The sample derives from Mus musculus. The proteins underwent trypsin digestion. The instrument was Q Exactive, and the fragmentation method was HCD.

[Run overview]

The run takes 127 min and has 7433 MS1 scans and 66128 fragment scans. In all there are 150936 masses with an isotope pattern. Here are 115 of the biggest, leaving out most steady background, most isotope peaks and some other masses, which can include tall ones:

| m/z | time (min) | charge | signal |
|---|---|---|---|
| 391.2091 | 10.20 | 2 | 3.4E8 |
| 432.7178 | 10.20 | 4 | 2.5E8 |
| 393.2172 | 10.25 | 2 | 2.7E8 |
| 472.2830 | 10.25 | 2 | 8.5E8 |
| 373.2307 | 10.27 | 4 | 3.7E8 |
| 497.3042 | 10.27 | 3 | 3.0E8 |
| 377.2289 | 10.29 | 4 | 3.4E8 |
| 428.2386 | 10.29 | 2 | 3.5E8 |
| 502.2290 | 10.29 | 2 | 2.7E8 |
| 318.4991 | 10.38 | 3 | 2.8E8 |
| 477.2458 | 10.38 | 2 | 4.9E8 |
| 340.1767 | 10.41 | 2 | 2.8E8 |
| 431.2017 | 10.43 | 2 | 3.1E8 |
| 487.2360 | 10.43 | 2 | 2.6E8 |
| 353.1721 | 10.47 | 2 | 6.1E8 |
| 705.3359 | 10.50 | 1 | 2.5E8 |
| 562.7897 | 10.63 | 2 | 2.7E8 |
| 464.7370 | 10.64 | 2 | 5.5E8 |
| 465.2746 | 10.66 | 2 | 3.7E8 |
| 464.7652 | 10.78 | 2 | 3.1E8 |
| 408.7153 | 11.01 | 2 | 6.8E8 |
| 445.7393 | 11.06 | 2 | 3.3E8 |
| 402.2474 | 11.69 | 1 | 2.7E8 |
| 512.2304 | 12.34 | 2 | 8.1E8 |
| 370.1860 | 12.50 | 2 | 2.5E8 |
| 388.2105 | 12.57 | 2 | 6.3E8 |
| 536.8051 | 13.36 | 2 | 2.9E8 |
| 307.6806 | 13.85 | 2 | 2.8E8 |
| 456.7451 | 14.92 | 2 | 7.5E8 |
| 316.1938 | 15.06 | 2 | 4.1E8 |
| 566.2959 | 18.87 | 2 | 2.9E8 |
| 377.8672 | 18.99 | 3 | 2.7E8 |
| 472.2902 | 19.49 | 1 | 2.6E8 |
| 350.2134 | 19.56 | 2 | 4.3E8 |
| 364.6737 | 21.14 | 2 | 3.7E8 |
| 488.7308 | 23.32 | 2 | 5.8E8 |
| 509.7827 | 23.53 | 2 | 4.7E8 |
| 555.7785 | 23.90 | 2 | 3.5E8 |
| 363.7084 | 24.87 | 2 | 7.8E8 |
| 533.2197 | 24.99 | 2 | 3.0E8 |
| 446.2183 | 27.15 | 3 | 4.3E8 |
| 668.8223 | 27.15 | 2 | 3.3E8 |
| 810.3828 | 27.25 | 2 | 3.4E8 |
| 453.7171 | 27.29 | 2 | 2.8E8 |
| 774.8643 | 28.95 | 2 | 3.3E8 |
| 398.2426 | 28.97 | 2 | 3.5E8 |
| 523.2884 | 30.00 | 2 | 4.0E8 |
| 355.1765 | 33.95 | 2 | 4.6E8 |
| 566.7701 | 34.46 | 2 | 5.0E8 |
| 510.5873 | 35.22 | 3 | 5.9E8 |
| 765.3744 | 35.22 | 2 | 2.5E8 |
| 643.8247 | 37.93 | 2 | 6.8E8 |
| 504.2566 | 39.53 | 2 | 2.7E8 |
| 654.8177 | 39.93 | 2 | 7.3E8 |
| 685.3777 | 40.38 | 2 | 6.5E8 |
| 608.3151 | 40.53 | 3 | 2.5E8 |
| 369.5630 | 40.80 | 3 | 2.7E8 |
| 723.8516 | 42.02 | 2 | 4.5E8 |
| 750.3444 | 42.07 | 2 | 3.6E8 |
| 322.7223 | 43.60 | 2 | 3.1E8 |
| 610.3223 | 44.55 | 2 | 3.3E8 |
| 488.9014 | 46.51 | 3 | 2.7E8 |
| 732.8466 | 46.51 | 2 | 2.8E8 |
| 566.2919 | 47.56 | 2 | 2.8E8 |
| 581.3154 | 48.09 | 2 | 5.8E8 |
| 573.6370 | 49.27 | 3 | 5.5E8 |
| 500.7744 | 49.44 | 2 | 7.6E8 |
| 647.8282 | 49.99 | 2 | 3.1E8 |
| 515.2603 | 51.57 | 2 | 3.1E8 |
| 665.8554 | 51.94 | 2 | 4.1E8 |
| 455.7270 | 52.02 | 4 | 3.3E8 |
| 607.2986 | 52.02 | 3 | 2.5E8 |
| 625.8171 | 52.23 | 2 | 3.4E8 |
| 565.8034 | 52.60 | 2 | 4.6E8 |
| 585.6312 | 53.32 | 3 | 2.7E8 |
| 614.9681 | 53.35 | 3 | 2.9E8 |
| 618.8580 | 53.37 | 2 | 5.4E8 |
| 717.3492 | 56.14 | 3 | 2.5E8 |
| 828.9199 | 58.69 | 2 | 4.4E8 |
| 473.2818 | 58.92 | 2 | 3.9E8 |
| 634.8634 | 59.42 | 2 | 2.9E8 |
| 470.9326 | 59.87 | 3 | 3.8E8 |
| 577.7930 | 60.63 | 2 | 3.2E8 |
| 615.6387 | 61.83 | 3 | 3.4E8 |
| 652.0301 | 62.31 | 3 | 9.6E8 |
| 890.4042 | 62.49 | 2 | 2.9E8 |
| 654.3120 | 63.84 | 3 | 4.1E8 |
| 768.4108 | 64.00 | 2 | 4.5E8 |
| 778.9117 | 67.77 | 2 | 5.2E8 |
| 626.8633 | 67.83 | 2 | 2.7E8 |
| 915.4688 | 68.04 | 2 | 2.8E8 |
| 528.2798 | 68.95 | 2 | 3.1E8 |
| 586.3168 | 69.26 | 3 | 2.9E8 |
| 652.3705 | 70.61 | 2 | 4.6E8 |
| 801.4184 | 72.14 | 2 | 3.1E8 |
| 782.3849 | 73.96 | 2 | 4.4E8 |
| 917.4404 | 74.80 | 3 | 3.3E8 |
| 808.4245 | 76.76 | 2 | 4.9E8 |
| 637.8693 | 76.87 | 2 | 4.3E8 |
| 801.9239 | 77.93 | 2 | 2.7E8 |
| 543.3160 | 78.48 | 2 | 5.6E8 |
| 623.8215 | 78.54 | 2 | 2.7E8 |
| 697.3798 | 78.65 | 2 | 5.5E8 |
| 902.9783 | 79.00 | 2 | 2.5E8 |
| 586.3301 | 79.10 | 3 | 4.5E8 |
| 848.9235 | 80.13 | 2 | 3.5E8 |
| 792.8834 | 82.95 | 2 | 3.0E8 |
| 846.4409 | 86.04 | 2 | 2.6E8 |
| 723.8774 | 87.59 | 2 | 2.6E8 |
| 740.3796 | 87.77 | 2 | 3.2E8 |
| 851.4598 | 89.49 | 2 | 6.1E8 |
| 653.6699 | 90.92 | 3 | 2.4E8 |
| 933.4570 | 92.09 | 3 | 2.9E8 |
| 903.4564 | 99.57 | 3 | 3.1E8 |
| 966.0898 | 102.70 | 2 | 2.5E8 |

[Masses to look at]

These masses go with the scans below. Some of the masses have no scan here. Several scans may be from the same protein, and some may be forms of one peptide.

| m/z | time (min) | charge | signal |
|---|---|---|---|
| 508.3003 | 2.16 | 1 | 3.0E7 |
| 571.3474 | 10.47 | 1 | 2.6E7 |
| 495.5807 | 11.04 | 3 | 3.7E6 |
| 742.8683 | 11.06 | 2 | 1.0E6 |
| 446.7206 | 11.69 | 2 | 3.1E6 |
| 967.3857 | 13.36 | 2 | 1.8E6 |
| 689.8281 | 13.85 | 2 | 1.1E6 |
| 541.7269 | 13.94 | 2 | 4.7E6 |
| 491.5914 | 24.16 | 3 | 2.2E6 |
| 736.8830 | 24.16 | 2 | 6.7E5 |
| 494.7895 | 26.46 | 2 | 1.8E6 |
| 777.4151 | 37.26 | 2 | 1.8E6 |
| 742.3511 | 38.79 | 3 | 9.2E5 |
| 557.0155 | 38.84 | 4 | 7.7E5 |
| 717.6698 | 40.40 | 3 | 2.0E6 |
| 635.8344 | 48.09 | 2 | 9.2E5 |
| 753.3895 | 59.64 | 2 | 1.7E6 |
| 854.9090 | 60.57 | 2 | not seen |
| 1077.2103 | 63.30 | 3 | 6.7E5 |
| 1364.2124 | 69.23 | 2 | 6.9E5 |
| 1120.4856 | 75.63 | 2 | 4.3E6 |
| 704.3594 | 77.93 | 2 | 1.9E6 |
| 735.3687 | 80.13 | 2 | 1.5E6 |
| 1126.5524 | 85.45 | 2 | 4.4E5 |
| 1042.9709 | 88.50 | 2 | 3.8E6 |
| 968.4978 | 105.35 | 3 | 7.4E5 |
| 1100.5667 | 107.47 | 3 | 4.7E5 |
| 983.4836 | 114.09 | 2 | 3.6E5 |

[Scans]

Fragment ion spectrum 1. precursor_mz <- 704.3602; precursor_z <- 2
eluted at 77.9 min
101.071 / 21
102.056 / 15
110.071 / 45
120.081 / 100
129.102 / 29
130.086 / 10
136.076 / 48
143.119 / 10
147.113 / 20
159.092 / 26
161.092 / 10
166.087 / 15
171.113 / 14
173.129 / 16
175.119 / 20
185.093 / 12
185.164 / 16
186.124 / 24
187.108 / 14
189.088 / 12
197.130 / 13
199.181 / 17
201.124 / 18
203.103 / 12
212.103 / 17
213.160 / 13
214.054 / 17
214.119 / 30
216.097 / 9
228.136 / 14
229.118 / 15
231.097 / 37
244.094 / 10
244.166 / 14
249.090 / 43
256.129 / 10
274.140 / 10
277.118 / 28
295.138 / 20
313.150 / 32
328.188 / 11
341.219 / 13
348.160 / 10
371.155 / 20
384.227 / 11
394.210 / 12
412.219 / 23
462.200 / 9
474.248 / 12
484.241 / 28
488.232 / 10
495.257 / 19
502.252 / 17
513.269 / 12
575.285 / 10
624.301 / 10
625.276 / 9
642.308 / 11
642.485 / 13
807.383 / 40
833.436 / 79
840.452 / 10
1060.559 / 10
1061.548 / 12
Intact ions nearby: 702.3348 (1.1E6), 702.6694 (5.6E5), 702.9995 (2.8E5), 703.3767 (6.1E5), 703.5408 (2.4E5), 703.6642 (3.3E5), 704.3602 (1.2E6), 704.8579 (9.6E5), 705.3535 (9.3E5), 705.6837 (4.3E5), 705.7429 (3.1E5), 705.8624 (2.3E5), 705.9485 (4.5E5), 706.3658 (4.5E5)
Identified fragments: 175.119 = y1 | 833.436 = y7 | 1060.559 = y9 | 249.090 = b2 | 348.160 = b3 | 462.200 = b4 | 575.285 = b5 | 185.093 = b2-CH4SO | 120.081 = imm(F)
Possible sequences:
1. TM(ox)VNLPVMSPFR: 0.90
From: Inositol-trisphosphate 3-kinase A (Itpka, Q8R071)

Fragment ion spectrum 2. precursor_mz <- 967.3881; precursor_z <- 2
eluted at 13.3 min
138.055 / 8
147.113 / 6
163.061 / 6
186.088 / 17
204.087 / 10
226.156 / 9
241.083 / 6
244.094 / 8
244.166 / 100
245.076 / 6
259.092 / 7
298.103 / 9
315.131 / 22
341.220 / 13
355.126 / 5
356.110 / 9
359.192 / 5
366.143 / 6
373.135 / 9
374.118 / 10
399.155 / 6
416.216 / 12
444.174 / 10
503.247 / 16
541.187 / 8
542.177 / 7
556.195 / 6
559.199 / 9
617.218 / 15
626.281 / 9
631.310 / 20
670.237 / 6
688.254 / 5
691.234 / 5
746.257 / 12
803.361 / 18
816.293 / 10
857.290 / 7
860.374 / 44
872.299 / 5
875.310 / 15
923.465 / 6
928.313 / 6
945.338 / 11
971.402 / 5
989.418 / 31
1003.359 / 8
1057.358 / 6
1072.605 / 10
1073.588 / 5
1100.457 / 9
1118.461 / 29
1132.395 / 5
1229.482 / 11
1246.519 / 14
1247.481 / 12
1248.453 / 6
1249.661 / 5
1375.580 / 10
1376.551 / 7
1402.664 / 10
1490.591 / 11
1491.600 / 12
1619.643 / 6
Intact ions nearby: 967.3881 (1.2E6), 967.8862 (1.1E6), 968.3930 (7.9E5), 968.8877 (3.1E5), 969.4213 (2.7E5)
Identified fragments: 147.113 = y1 | 244.166 = y2 | 359.192 = y3 | 416.216 = y4 | 503.247 = y5 | 631.310 = y7 | 803.361 = y9 | 860.374 = y10 | 989.418 = y11 | 1118.461 = y12 | 1246.519 = y13 | 1375.580 = y14 | 1490.591 = y15 | 1619.643 = y16 | 186.088 = b2 | 315.131 = b3 | 444.174 = b4 | 559.199 = b5 | 816.293 = b7 | 945.338 = b8 | 226.156 = y2-H2O | 971.402 = y11-H2O | 1100.457 = y12-H2O | 1229.482 = y13-NH3 | 298.103 = b3-NH3 | 541.187 = b5-H2O | 542.177 = b5-NH3 | 670.237 = b6-H2O | 928.313 = b8-NH3 | 1057.358 = b9-NH3 | 241.083 = int(EE-H2O) | 244.094 = int(NE) | 245.076 = int(ED) | 259.092 = int(EE) | 355.126 = int(NEE-H2O) | 356.110 = int(EED-H2O) | 373.135 = int(NEE) | 374.118 = int(EED) | 1491.600 = y15 isotope
Possible sequences:
1. ANEEDEQEEGGDGASGDPK: 0.99
From: 28 kDa heat- and acid-stable phosphoprotein (Pdap1, Q3UHX2)

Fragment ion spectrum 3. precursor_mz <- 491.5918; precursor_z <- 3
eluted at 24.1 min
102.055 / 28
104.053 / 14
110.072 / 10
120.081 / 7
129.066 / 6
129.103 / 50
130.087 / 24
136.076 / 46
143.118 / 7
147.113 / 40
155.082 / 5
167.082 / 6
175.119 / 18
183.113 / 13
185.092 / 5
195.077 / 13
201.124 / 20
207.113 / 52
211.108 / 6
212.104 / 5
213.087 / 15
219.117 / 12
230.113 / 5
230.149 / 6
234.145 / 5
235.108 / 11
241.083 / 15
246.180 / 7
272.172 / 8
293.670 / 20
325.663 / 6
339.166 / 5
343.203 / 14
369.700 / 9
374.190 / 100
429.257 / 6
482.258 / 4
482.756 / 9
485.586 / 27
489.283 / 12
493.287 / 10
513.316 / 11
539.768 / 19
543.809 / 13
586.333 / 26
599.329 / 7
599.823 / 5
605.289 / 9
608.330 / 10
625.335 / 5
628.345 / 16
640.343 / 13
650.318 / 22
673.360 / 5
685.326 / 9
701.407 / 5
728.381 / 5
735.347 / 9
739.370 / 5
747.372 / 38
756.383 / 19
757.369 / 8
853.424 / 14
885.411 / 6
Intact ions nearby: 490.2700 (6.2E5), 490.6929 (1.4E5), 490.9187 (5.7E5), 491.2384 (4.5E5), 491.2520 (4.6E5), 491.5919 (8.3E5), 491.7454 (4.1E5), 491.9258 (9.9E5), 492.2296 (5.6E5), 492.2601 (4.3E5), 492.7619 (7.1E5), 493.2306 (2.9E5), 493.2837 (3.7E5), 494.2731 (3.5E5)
Identified fragments: 147.113 = y1 | 246.180 = y2 | 701.407 = y6 | 429.257 = y7^2+ | 493.287 = y8^2+ | 543.809 = y9^2+ | 608.330 = y10^2+ | 129.103 = y1-H2O | 130.087 = y1-NH3 | 599.329 = y10-H2O^2+ | 599.823 = y10-NH3^2+ | 241.083 = b2-NH3 | 539.768 = b9-H2O^2+ | 605.289 = b10-H2O^2+ | 230.113 = a2 | 485.586 = p-H2O^3+ | 102.055 = imm(E) | 104.053 = imm(M)
Possible sequences:
1. QEETQRPVQMVK: 0.99
From: EH domain-containing protein 3 (Ehd3, Q9QXY6)

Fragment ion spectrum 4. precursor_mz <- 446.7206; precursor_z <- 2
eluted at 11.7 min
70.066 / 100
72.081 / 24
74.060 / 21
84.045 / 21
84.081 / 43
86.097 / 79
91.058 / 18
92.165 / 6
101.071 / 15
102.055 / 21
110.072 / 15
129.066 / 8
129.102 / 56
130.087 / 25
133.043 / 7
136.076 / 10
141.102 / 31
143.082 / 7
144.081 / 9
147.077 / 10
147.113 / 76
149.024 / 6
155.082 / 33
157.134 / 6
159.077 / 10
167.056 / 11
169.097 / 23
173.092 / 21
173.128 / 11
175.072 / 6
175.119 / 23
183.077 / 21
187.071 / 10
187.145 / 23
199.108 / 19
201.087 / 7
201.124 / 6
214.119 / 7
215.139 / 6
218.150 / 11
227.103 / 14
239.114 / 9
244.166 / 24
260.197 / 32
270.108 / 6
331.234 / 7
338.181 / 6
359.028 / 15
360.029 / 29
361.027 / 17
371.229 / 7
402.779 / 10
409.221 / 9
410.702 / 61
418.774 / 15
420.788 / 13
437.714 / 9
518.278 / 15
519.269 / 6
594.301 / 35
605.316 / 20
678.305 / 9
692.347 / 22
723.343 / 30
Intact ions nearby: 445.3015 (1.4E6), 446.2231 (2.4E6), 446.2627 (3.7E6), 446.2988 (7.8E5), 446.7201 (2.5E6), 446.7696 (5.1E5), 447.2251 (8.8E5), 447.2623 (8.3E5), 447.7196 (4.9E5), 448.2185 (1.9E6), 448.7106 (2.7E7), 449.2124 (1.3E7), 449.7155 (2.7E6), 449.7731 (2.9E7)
Identified fragments: 147.113 = y1 | 260.197 = y2 | 518.278 = y4 | 605.316 = y5 | 692.347 = y6 | 201.087 = b2 | 129.102 = y1-H2O | 130.087 = y1-NH3 | 371.229 = y3-H2O | 183.077 = b2-H2O | 270.108 = b3-H2O | 102.055 = a1 | 173.092 = a2 | 437.714 = p-H2O^2+ | 84.045 = imm(E-H2O) | 84.081 = imm(K-NH3) | 86.097 = imm(L/I)
Possible sequences:
1. EASSEELK: 0.99
From: DnaJ homolog subfamily C member 11 (Dnajc11, Q5U458)

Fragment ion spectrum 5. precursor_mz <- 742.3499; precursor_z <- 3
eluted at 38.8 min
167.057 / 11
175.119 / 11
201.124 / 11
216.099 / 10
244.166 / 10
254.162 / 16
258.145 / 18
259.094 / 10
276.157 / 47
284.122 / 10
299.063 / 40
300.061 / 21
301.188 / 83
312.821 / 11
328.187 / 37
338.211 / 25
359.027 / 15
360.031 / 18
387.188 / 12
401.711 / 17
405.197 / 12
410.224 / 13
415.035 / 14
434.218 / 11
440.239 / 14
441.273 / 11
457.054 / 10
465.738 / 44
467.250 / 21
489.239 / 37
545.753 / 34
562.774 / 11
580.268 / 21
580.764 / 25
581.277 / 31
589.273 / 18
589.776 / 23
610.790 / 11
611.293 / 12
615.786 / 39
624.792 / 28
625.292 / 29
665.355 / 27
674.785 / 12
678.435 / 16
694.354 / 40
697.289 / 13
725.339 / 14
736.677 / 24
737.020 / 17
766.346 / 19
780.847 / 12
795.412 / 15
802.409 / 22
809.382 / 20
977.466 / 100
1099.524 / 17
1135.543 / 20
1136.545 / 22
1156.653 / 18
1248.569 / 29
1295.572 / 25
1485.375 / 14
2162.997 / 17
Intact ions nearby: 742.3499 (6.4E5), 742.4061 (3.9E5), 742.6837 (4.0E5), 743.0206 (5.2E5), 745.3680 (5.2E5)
Identified fragments: 175.119 = y1 | 581.277 = y5 | 694.354 = y6 | 809.382 = y7 | 405.197 = y7^2+ | 977.466 = y9 | 489.239 = y9^2+ | 1135.543 = y11 | 1295.572 = y12 | 780.847 = y14^2+ | 254.162 = b2 | 440.239 = b3 | 665.355 = b5 | 802.409 = b6 | 401.711 = b6^2+ | 465.738 = b7^2+ | 545.753 = b8^2+ | 589.273 = b9^2+ | 1248.569 = b10 | 624.792 = b10^2+ | 766.346 = b13^2+ | 580.268 = b9-H2O^2+ | 580.764 = b9-NH3^2+ | 615.786 = b10-H2O^2+ | 736.677 = p-NH3^3+ | 589.776 = b9^2+ isotope | 625.292 = b10^2+ isotope | 1136.545 = y11 isotope
Possible sequences:
1. RPWPQHQC(cam)SAPADLGYEGR: 0.99
From: Protein phosphatase 1E (Ppm1e, Q80TL0)

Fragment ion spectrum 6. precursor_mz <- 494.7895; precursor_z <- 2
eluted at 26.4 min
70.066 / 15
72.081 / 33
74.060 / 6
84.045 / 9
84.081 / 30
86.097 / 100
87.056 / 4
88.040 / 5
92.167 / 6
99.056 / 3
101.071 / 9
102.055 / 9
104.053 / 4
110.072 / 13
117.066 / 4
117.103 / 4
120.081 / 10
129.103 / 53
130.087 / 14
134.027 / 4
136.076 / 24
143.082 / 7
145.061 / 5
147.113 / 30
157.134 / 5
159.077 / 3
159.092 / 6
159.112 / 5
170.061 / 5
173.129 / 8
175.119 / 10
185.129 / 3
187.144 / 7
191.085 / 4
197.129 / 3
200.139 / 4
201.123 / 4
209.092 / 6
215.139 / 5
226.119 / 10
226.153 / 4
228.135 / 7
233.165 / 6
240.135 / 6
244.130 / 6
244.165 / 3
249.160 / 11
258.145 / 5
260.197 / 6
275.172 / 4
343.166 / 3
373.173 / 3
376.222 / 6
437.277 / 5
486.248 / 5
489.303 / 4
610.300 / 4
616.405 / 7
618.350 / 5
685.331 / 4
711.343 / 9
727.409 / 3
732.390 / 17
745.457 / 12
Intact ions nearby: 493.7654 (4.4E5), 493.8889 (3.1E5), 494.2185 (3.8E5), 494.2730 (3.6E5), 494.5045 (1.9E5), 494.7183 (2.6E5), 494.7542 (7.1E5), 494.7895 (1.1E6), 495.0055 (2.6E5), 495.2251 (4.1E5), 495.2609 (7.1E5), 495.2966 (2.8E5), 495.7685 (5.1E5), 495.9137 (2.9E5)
Identified fragments: 147.113 = y1 | 260.197 = y2 | 616.405 = y6 | 745.457 = y7 | 437.277 = y8^2+ | 244.130 = b2 | 373.173 = b3 | 129.103 = y1-H2O | 130.087 = y1-NH3 | 226.119 = b2-H2O | 88.040 = a1 | 74.060 = imm(T) | 84.045 = imm(E-H2O) | 84.081 = imm(K-NH3) | 86.097 = imm(L/I) | 102.055 = imm(E)
Possible sequences:
1. DKETALAIK: 0.99
From: Hyccin 2 (Hycc2, Q8C729)

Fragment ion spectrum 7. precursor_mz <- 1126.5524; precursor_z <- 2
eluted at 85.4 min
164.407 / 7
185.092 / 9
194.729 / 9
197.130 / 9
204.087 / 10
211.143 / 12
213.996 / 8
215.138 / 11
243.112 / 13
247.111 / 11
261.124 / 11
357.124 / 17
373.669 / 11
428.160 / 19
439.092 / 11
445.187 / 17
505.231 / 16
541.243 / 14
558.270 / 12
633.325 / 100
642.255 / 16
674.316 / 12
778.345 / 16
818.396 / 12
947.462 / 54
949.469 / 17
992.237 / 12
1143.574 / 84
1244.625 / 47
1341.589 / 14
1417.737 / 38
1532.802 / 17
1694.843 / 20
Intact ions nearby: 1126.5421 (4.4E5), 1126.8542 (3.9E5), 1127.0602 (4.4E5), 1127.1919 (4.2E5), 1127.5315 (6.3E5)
Identified fragments: 633.325 = y5 | 1417.737 = y13 | 1694.843 = y15 | 243.112 = b2 | 445.187 = b4 | 558.270 = b5 | 357.124 = b3-NH3 | 428.160 = b4-NH3 | 541.243 = b5-NH3
Possible sequences:
1. QNMAIYNPTMGVSVLPPYEK: 0.90
From: Nectin-1 (Nectin1, Q9JKF6)

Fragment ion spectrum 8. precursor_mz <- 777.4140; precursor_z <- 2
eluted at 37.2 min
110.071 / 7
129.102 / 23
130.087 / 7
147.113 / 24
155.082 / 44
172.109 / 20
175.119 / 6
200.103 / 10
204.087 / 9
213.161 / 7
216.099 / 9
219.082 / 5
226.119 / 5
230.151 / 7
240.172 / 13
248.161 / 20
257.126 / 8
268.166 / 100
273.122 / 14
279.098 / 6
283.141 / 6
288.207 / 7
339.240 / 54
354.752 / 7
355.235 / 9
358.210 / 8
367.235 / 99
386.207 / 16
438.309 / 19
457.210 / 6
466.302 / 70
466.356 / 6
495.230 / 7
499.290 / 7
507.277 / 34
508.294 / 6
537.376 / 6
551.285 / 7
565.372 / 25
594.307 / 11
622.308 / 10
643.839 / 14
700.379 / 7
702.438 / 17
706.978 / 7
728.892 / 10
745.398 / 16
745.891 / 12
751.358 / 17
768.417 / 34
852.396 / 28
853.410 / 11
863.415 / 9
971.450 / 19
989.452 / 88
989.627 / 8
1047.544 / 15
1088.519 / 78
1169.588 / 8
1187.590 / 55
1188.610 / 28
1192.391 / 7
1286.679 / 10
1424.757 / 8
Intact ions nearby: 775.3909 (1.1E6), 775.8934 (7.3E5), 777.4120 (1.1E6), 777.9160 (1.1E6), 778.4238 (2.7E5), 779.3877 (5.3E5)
Identified fragments: 147.113 = y1 | 248.161 = y2 | 507.277 = y5 | 622.308 = y6 | 751.358 = y7 | 852.396 = y8 | 989.452 = y9 | 495.230 = y9^2+ | 1088.519 = y10 | 1187.590 = y11 | 594.307 = y11^2+ | 1286.679 = y12 | 643.839 = y12^2+ | 700.379 = y13^2+ | 728.892 = y14^2+ | 155.082 = b2 | 268.166 = b3 | 367.235 = b4 | 466.302 = b5 | 565.372 = b6 | 702.438 = b7 | 1047.544 = b10 | 129.102 = y1-H2O | 130.087 = y1-NH3 | 230.151 = y2-H2O | 971.450 = y9-H2O | 1169.588 = y11-H2O | 240.172 = a3 | 339.240 = a4 | 438.309 = a5 | 537.376 = a6 | 768.417 = p-H2O^2+ | 213.161 = int(LV) | 110.071 = imm(H)
Possible sequences:
1. PGLVVVHTEDGTTTK: 0.99
From: ATP synthase F(1) complex subunit delta, mitochondrial (Atp5f1d, Q9D3D9)

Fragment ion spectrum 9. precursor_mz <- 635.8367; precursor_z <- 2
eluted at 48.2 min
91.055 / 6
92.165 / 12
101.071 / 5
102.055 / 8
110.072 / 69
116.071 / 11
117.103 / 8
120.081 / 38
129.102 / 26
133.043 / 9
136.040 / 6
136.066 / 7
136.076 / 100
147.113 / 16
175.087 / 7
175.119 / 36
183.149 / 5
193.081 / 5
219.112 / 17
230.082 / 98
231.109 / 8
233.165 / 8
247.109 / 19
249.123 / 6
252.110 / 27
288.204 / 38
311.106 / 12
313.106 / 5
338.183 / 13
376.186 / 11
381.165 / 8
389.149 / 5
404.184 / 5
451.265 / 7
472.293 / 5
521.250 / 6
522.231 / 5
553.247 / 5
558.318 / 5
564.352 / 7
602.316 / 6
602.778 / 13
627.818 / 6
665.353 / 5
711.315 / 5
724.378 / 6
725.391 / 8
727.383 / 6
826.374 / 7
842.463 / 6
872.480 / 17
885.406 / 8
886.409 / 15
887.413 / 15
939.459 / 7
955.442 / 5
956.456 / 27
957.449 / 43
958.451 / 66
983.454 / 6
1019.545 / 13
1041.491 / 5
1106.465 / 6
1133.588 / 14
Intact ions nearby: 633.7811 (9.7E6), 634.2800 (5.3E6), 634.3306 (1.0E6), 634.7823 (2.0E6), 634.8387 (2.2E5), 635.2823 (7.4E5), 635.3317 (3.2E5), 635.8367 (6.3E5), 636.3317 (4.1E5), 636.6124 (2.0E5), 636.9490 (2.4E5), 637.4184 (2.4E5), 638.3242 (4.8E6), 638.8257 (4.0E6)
Identified fragments: 175.119 = y1 | 288.204 = y2 | 872.480 = y8 | 1019.545 = y9 | 1133.588 = y10 | 252.110 = b2 | 553.247 = b5 | 983.454 = b9 | 381.165 = b3-H2O | 110.072 = imm(H) | 120.081 = imm(F)
Possible sequences:
1. HNFGPITTDIR: 0.99
From: Mitochondrial peptide methionine sulfoxide reductase (Msra, Q9D6Y7)

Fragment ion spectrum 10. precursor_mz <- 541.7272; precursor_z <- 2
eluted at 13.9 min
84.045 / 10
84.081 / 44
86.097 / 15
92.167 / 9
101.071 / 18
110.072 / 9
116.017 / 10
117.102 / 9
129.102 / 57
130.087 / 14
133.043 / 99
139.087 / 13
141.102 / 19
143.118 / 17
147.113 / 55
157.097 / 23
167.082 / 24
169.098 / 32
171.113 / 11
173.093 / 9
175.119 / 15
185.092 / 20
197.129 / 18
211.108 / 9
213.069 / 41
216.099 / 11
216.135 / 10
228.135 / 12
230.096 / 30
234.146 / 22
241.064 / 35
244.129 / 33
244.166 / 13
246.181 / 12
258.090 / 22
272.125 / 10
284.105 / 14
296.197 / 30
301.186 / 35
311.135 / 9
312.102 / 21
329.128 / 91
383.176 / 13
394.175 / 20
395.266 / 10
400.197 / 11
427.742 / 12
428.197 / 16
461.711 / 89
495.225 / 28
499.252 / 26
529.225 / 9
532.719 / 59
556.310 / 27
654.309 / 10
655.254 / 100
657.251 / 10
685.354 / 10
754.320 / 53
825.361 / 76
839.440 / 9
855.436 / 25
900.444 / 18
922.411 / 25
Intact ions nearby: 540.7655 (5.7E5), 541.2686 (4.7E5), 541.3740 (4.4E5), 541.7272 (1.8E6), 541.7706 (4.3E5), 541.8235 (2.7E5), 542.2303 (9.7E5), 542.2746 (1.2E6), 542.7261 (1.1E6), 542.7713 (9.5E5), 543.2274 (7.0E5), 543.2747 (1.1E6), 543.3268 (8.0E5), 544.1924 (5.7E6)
Identified fragments: 147.113 = y1 | 234.146 = y2 | 394.175 = y3 | 495.225 = y4 | 655.254 = y5 | 754.320 = y6 | 825.361 = y7 | 922.411 = y8 | 461.711 = y8^2+ | 258.090 = b2 | 329.128 = b3 | 428.197 = b4 | 129.102 = y1-H2O | 130.087 = y1-NH3 | 216.135 = y2-H2O | 133.043 = a1 | 230.096 = a2 | 532.719 = p-H2O^2+ | 141.102 = int(PA-CO) | 143.118 = int(AV-CO) | 169.098 = int(PA) | 171.113 = int(AV) | 84.081 = imm(K-NH3)
Possible sequences:
1. C(cam)PAVC(cam)TC(cam)SK: 0.99
From: Leucine-rich glioma-inactivated protein 1 (Lgi1, Q9JIA1)

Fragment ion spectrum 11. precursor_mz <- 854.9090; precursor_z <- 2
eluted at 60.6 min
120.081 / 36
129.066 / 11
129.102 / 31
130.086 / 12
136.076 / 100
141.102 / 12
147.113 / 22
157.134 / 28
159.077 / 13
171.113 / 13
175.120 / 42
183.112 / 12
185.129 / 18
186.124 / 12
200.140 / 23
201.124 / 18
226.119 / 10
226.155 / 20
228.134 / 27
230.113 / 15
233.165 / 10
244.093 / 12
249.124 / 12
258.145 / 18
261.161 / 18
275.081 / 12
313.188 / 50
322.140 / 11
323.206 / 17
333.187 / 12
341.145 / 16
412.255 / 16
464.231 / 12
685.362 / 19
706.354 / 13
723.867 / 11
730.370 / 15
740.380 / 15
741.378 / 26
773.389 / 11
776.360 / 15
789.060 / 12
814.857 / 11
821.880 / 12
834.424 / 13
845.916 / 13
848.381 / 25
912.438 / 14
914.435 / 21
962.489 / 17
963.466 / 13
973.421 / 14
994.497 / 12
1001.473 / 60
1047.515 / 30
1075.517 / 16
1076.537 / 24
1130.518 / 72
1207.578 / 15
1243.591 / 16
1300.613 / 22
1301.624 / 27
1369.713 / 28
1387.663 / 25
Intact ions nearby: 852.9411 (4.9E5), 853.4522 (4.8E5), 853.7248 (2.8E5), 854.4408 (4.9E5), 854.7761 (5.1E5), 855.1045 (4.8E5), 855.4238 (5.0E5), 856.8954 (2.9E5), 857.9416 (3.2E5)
Identified fragments: 175.120 = y1 | 333.187 = y3 | 464.231 = y4 | 740.380 = y6 | 914.435 = y8 | 1001.473 = y9 | 1130.518 = y10 | 1243.591 = y11 | 1300.613 = y12 | 1387.663 = y13 | 159.077 = b2 | 322.140 = b3 | 258.145 = int(SGL) | 136.076 = imm(Y) | 1301.624 = y12 isotope
Possible sequences:
1. SAYSGLQ(deam)SSSYLMSAR: 0.99
From: Neurofilament light polypeptide (Nefl, P08551)

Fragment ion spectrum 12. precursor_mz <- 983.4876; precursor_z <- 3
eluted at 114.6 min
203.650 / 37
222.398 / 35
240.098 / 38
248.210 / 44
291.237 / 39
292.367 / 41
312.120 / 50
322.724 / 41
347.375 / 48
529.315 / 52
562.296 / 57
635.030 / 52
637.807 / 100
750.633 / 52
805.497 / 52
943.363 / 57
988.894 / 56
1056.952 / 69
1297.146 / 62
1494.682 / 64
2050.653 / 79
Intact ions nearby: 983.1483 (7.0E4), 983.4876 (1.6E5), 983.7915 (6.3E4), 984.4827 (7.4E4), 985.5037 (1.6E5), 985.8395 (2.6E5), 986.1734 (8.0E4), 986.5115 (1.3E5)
Identified fragments: nothing assigned
Possible sequences: no confident match

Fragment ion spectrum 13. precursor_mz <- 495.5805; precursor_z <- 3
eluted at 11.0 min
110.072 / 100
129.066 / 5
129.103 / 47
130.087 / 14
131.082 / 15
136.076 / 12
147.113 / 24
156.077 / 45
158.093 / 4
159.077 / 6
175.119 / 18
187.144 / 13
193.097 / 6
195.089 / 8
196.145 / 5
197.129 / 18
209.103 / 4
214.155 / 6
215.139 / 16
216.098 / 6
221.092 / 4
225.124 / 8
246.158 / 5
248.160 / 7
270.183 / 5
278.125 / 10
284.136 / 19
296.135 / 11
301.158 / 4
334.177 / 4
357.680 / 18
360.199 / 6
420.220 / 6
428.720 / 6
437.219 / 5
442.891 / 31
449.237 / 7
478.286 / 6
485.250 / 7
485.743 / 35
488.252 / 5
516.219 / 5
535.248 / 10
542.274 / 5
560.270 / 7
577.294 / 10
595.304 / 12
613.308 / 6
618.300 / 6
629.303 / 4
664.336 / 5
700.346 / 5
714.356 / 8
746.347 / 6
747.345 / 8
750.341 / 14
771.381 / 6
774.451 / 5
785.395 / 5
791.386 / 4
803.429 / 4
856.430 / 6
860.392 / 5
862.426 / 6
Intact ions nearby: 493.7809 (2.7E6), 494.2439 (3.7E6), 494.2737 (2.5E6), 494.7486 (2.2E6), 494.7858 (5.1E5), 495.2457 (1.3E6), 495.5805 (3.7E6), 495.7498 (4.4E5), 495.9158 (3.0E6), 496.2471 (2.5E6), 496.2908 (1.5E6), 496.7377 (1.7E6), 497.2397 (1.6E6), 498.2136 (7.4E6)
Identified fragments: 147.113 = y1 | 248.160 = y2 | 449.237 = y4 | 225.124 = y4^2+ | 577.294 = y5 | 714.356 = y6 | 357.680 = y6^2+ | 785.395 = y7 | 856.430 = y8 | 428.720 = y8^2+ | 595.304 = y11^2+ | 442.891 = y12^3+ | 159.077 = b2 | 296.135 = b3 | 516.219 = b5 | 629.303 = b6 | 700.346 = b7 | 771.381 = b8 | 129.103 = y1-H2O | 130.087 = y1-NH3 | 560.270 = y5-NH3 | 278.125 = b3-H2O | 131.082 = a2 | 193.097 = int(GY-CO) | 195.089 = int(HG) | 209.103 = int(AH) | 216.098 = int(QS) | 221.092 = int(GY) | 334.177 = int(GYI) | 110.072 = imm(H) | 136.076 = imm(Y)
Possible sequences:
1. SAHGYIAAHQSNTK: 0.99
From: Serine/threonine-protein kinase PAK 3 (Pak3, Q61036)

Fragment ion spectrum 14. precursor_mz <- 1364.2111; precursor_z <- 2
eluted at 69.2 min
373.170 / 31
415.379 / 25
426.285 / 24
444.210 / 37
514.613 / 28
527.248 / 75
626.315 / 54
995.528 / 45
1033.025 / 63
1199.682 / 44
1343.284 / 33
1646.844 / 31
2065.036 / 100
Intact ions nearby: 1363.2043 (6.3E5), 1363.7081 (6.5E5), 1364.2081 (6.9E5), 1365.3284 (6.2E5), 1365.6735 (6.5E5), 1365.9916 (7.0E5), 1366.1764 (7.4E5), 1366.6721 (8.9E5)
Identified fragments: nothing assigned
Possible sequences: not identified

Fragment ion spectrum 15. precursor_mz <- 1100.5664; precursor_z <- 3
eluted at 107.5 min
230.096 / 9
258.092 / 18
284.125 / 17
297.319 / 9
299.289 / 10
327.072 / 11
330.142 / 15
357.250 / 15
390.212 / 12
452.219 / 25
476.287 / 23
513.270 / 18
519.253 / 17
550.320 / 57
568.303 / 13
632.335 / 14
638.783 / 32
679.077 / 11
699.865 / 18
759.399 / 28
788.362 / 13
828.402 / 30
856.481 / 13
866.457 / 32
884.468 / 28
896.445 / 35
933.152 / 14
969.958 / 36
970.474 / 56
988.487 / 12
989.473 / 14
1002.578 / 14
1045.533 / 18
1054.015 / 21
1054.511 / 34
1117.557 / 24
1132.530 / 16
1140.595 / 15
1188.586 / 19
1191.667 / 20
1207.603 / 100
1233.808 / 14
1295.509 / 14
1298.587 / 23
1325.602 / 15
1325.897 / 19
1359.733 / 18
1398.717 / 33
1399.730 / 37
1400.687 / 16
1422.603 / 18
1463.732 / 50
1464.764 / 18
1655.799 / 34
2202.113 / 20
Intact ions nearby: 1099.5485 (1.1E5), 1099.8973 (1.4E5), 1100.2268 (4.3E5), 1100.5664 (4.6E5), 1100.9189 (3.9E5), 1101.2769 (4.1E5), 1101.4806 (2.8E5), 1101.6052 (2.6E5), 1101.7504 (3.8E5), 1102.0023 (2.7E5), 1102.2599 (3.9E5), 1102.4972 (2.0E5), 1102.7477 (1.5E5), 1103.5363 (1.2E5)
Identified fragments: 390.212 = y3 | 519.253 = y4 | 632.335 = y5 | 989.473 = y8 | 1117.557 = y9 | 1188.586 = y10 | 1398.717 = y12 | 699.865 = y12^2+ | 1655.799 = y14 | 828.402 = y14^2+ | 969.958 = y17^2+ | 1054.015 = y19^2+ | 1207.603 = y22^2+ | 884.468 = b11 | 1191.667 = b14 | 1359.733 = b16 | 2202.113 = y20-H2O | 452.219 = b7-H2O | 866.457 = b11-H2O | 230.096 = int(PC(cam)-CO) | 258.092 = int(PC(cam)) | 284.125 = int(PGE) | 476.287 = int(PPLPA) | 1054.511 = y19^2+ isotope | 1399.730 = y12 isotope
Possible sequences:
1. GGAGGLGIMGLPPLPAPGEPC(cam)PLAQEEVIETNR picked at isotope +2: 0.90
From: Voltage-gated potassium channel KCNC3 (Kcnc3, Q63959)

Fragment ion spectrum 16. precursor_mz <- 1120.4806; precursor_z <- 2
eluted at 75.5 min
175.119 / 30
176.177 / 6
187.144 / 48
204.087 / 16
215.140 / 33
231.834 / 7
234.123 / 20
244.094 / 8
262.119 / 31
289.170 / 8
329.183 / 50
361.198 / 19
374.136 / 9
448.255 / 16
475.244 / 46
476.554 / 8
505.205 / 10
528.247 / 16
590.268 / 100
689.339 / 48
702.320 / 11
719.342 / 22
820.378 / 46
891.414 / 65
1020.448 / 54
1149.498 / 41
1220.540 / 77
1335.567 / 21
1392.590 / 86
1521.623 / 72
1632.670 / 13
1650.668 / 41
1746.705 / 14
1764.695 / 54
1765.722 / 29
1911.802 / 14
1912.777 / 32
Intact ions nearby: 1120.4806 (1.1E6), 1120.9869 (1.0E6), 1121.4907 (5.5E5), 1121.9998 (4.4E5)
Identified fragments: 175.119 = y1 | 361.198 = y2 | 475.244 = y3 | 590.268 = y4 | 689.339 = y5 | 820.378 = y6 | 891.414 = y7 | 1020.448 = y8 | 1149.498 = y9 | 1220.540 = y10 | 1335.567 = y11 | 1392.590 = y12 | 1521.623 = y13 | 1764.695 = y15 | 1911.802 = y16 | 215.140 = b2 | 329.183 = b3 | 719.342 = b6 | 1765.722 = b16 | 1746.705 = y15-H2O | 702.320 = b6-NH3 | 1632.670 = b15-H2O | 187.144 = a2 | 234.123 = int(NF-CO) | 244.094 = int(NE) | 262.119 = int(NF) | 505.205 = int(NFNE)
Possible sequences:
1. TLNFNEEGDAEEAMVDNWR: 0.99
From: Carbonic anhydrase 2 (Ca2, P00920)

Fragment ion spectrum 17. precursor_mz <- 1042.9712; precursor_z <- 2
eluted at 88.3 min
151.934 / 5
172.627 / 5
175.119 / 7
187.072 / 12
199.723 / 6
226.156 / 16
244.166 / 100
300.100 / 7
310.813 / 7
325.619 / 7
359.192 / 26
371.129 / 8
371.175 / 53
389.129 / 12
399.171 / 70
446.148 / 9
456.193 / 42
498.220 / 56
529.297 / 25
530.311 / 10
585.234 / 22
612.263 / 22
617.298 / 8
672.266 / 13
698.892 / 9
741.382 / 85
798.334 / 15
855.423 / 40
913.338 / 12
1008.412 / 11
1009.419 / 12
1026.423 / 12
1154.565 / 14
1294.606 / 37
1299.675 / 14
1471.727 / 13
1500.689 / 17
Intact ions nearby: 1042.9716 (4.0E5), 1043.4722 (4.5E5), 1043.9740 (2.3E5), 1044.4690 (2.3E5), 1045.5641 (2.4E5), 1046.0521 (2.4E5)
Identified fragments: 244.166 = y2 | 359.192 = y3 | 529.297 = y5 | 741.382 = y7 | 855.423 = y8 | 1154.565 = y10 | 1500.689 = y14 | 300.100 = b3 | 399.171 = b4 | 456.193 = b5 | 585.234 = b6 | 672.266 = b7 | 226.156 = y2-H2O | 913.338 = b10-H2O | 1026.423 = b11-H2O | 371.175 = a4 | 187.072 = int(GE) | 389.129 = int(GESD) | 498.220 = int(PDGID)
Possible sequences:
1. C(pyrocam)VGVGESDGSIWNPDGIDPK: 0.70
2. anything else: 0.30
From: Glutamate dehydrogenase 1, mitochondrial (Glud1, P26443), if the peptide is right

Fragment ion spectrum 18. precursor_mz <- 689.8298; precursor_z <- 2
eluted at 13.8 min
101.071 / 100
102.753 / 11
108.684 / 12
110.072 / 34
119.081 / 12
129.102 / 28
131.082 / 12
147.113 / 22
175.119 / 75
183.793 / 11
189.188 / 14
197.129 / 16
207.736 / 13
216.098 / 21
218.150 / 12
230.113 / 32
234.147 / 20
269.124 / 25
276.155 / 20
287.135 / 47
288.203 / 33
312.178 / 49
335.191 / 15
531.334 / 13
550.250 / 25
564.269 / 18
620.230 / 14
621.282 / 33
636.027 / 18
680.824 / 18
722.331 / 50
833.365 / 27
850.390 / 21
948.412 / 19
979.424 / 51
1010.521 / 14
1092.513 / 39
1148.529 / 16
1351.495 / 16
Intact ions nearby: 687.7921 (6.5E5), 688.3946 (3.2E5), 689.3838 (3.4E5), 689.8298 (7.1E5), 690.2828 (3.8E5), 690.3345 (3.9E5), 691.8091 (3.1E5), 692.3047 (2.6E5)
Identified fragments: 147.113 = y1 | 234.147 = y2 | 335.191 = y3 | 564.269 = y5 | 621.282 = y6 | 722.331 = y7 | 850.390 = y8 | 979.424 = y9 | 1092.513 = y10 | 287.135 = b3 | 129.102 = y1-H2O | 833.365 = y8-NH3 | 269.124 = b3-H2O | 131.082 = a2 | 680.824 = p-H2O^2+ | 101.071 = imm(Q)
Possible sequences:
1. ASQLEQTGNDTSK: 0.99
From: Nesprin-1 (Syne1, Q6ZWR6)

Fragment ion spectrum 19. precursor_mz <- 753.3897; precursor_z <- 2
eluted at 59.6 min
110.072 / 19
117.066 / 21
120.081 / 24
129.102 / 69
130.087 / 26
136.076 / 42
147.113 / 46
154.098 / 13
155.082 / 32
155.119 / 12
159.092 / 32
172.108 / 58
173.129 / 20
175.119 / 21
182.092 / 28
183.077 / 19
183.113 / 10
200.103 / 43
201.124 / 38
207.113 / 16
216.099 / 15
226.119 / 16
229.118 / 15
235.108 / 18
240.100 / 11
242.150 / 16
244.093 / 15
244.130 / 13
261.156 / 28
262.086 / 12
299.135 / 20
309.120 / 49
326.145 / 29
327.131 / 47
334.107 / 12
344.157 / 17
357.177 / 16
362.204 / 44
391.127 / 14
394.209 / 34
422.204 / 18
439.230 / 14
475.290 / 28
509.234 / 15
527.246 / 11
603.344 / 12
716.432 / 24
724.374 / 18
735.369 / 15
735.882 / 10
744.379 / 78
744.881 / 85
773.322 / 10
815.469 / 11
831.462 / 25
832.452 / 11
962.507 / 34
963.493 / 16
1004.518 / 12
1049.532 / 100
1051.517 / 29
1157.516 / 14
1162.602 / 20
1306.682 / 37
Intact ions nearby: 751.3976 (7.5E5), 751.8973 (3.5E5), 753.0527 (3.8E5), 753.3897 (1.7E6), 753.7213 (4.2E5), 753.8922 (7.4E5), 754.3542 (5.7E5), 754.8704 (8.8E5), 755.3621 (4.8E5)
Identified fragments: 147.113 = y1 | 261.156 = y2 | 362.204 = y3 | 475.290 = y4 | 603.344 = y5 | 716.432 = y6 | 831.462 = y7 | 962.507 = y8 | 1049.532 = y9 | 1306.682 = y12 | 200.103 = b2 | 344.157 = b4 | 129.102 = y1-H2O | 130.087 = y1-NH3 | 244.130 = y2-NH3 | 182.092 = b2-H2O | 183.077 = b2-NH3 | 240.100 = b3-NH3 | 326.145 = b4-H2O | 327.131 = b4-NH3 | 439.230 = b5-H2O | 527.246 = b6-NH3 | 773.322 = b8-NH3 | 172.108 = a2 | 744.379 = p-H2O^2+ | 744.881 = p-NH3^2+ | 173.129 = int(SI-CO) | 183.113 = int(SI-H2O) | 201.124 = int(SI) | 216.099 = int(TN) | 229.118 = int(DL) | 242.150 = int(LQ) | 334.107 = int(SMD) | 357.177 = int(DLQ)
Possible sequences:
1. QAGSISMDLQLTNK: 0.99
From: AP-1 complex subunit beta-1 (Ap1b1, O35643)

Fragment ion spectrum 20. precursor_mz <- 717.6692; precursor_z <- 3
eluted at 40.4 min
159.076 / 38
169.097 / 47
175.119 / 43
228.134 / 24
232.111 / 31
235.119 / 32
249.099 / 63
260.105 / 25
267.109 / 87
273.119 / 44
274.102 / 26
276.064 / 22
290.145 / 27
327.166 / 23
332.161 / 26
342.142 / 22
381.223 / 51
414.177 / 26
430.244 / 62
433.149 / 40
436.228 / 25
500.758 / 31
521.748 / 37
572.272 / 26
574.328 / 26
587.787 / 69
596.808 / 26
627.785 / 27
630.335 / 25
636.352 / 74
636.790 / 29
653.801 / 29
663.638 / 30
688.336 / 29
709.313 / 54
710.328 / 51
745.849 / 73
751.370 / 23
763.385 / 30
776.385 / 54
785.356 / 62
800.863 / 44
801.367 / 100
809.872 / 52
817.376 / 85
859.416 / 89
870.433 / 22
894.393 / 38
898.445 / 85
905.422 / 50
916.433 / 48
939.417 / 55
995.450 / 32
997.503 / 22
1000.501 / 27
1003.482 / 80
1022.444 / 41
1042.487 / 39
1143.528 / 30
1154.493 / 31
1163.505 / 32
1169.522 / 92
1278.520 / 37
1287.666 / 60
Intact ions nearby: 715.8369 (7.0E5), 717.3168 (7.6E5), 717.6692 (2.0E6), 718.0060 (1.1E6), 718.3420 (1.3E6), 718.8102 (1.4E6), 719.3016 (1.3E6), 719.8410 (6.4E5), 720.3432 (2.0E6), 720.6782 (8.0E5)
Identified fragments: 381.223 = y3 | 636.352 = y6 | 751.370 = y7 | 1154.493 = y10 | 785.356 = b7 | 898.445 = b8 | 997.503 = b9 | 939.417 = y16-H2O^2+
Possible sequences:
1. ALAHYDNIVC(cam)QDDPSAPHK: 0.90
From: Chondroitin sulfate proteoglycan 5 (Cspg5, Q71M36)
Apparently also in the isolation window: SGQC(cam)VQAFETHESDVNSVR [z=3] - 175.119 = y1 | 273.119 = b3 | 433.149 = b4 | 574.328 = y5 | 776.385 = y7 | 1042.487 = y9

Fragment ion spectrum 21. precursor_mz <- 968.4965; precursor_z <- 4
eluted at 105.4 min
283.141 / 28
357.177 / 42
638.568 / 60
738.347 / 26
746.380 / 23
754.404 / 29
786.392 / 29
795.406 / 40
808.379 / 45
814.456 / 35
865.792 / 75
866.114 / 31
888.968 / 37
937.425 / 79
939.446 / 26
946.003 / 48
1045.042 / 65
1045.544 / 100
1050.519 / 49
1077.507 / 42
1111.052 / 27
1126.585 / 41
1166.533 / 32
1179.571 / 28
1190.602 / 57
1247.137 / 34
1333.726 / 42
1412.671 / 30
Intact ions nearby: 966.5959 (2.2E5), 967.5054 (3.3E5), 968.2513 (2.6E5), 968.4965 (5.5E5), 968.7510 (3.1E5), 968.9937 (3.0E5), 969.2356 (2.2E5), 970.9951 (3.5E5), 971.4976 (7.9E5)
Identified fragments: 814.456 = y8 | 888.968 = y17^2+ | 1045.042 = y20^2+ | 1126.585 = y21^2+ | 1190.602 = y22^2+ | 1247.137 = y23^2+ | 1045.544 = y29^3+ | 808.379 = b7 | 937.425 = b8 | 1050.519 = b9 | 1179.571 = b10 | 746.380 = b13^2+ | 1412.671 = b25-H2O^2+
Possible sequences:
1. VHEEEIAELQ(deam)AQIQYAQISVEMDVSSKPDLSAALK: 0.45
2. VHEEEIAELQAQIQYAQISVEMDVSSKPDLSAALK picked at isotope +1: 0.40
3. VHEEEIAELQAQ(deam)IQYAQISVEMDVSSKPDLSAALK: 0.05
From: Neurofilament light polypeptide (Nefl, P08551)

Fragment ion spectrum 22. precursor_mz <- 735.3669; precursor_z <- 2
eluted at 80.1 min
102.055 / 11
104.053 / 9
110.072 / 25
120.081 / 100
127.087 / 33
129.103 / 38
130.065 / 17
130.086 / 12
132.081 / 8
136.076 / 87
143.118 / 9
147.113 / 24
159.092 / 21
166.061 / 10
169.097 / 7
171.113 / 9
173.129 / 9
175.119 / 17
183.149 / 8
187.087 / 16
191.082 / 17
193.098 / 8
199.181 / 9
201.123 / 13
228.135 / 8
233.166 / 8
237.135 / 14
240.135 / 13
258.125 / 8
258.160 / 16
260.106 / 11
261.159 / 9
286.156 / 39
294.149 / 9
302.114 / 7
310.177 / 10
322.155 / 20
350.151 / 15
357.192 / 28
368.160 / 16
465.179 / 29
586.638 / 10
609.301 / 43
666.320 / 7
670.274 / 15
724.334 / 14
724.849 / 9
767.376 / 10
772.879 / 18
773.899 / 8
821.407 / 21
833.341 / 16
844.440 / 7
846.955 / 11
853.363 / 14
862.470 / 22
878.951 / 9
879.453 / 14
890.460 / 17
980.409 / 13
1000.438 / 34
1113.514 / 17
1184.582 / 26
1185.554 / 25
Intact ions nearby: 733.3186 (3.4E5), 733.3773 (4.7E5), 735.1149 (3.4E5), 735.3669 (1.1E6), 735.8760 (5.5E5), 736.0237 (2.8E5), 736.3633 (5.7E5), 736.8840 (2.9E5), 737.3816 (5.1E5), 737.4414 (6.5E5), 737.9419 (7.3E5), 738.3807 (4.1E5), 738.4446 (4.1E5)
Identified fragments: 175.119 = y1 | 609.301 = y5 | 724.334 = y6 | 853.363 = y7 | 1000.438 = y8 | 1113.514 = y9 | 286.156 = b2 | 357.192 = b3 | 258.160 = a2 | 102.055 = imm(E) | 120.081 = imm(F) | 136.076 = imm(Y) | 159.092 = imm(W)
Possible sequences:
1. VWALFEDPYSSR: 0.99
From: Voltage-gated potassium channel KCNC3 (Kcnc3, Q63959)

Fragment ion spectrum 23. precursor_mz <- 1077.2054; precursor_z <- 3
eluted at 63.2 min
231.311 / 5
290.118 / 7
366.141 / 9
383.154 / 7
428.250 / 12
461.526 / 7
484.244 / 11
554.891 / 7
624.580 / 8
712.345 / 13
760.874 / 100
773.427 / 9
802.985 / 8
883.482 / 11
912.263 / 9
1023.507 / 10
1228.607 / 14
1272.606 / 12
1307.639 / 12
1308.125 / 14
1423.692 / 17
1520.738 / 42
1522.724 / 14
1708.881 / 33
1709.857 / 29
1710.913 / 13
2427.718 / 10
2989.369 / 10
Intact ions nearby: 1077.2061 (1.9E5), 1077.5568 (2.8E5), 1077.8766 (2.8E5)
Identified fragments: 1423.692 = y13 | 712.345 = y13^2+ | 1520.738 = y14 | 760.874 = y14^2+ | 1228.607 = y23^2+ | 1307.639 = y25^2+ | 1708.881 = b17 | 484.244 = b5-H2O
Possible sequences:
1. SVVESIASPAAPNKEDIPPSAENANSTTLYR picked at isotope +1: 0.40
2. SVVESIASPAAPN(deam)KEDIPPSAENANSTTLYR: 0.10
3. anything else: 0.50
A deamidated peptide is hard to tell from a heavier isotope of the unmodified one.
From: Serine/threonine-protein kinase PAK 3 (Pak3, Q61036), if the peptide is right

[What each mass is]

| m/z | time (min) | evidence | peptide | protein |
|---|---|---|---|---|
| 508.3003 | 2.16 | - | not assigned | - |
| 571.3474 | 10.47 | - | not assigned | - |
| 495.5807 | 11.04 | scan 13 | SAHGYIAAHQSNTK | Pak3 |
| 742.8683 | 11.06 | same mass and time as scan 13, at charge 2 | SAHGYIAAHQSNTK | Pak3 |
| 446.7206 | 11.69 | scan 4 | EASSEELK | Dnajc11 |
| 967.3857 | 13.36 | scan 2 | ANEEDEQEEGGDGASGDPK | Pdap1 |
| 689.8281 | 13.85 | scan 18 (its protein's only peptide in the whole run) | ASQLEQTGNDTSK | Syne1 (rests on one peptide) |
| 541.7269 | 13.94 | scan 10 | C(cam)PAVC(cam)TC(cam)SK | Lgi1 |
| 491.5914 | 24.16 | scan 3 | QEETQRPVQMVK | Ehd3 |
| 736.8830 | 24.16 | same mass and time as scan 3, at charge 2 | QEETQRPVQMVK | Ehd3 |
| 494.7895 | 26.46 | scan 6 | DKETALAIK | Hycc2 |
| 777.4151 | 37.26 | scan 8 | PGLVVVHTEDGTTTK | Atp5f1d |
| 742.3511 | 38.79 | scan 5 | RPWPQHQC(cam)SAPADLGYEGR | Ppm1e |
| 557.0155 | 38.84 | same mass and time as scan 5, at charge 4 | RPWPQHQC(cam)SAPADLGYEGR | Ppm1e |
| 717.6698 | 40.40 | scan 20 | ALAHYDNIVC(cam)QDDPSAPHK | Cspg5 |
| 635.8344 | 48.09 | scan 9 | HNFGPITTDIR | Msra |
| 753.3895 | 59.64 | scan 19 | QAGSISMDLQLTNK | Ap1b1 |
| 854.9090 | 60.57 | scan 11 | SAYSGLQ(deam)SSSYLMSAR | Nefl |
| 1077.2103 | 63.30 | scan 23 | SVVESIASPAAPNKEDIPPSAENANSTTLYR picked at isotope +1 (only a guess) | Pak3, if the peptide is right |
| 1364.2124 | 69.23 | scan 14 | not assigned | - |
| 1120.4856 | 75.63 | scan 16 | TLNFNEEGDAEEAMVDNWR | Ca2 |
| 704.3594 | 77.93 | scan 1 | TM(ox)VNLPVMSPFR | Itpka |
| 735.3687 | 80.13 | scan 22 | VWALFEDPYSSR | Kcnc3 |
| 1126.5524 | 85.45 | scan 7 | QNMAIYNPTMGVSVLPPYEK | Nectin1 |
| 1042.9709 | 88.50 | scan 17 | C(pyrocam)VGVGESDGSIWNPDGIDPK (uncertain) | Glud1, if the peptide is right |
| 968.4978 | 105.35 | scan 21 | VHEEEIAELQ(deam)AQIQYAQISVEMDVSSKPDLSAALK (modification uncertain) | Nefl |
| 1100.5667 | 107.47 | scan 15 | GGAGGLGIMGLPPLPAPGEPC(cam)PLAQEEVIETNR picked at isotope +2 | Kcnc3 |
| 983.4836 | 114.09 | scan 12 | not assigned | - |

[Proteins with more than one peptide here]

- Scans 11 and 21: 2 peptides of Neurofilament light polypeptide (Nefl, P08551). These scans cover residues 226-260 and 423-438 of its 543 residues.
- Scans 15 and 22: 2 peptides of Voltage-gated potassium channel KCNC3 (Kcnc3, Q63959). These scans cover residues 277-288 and 627-659 of its 769 residues.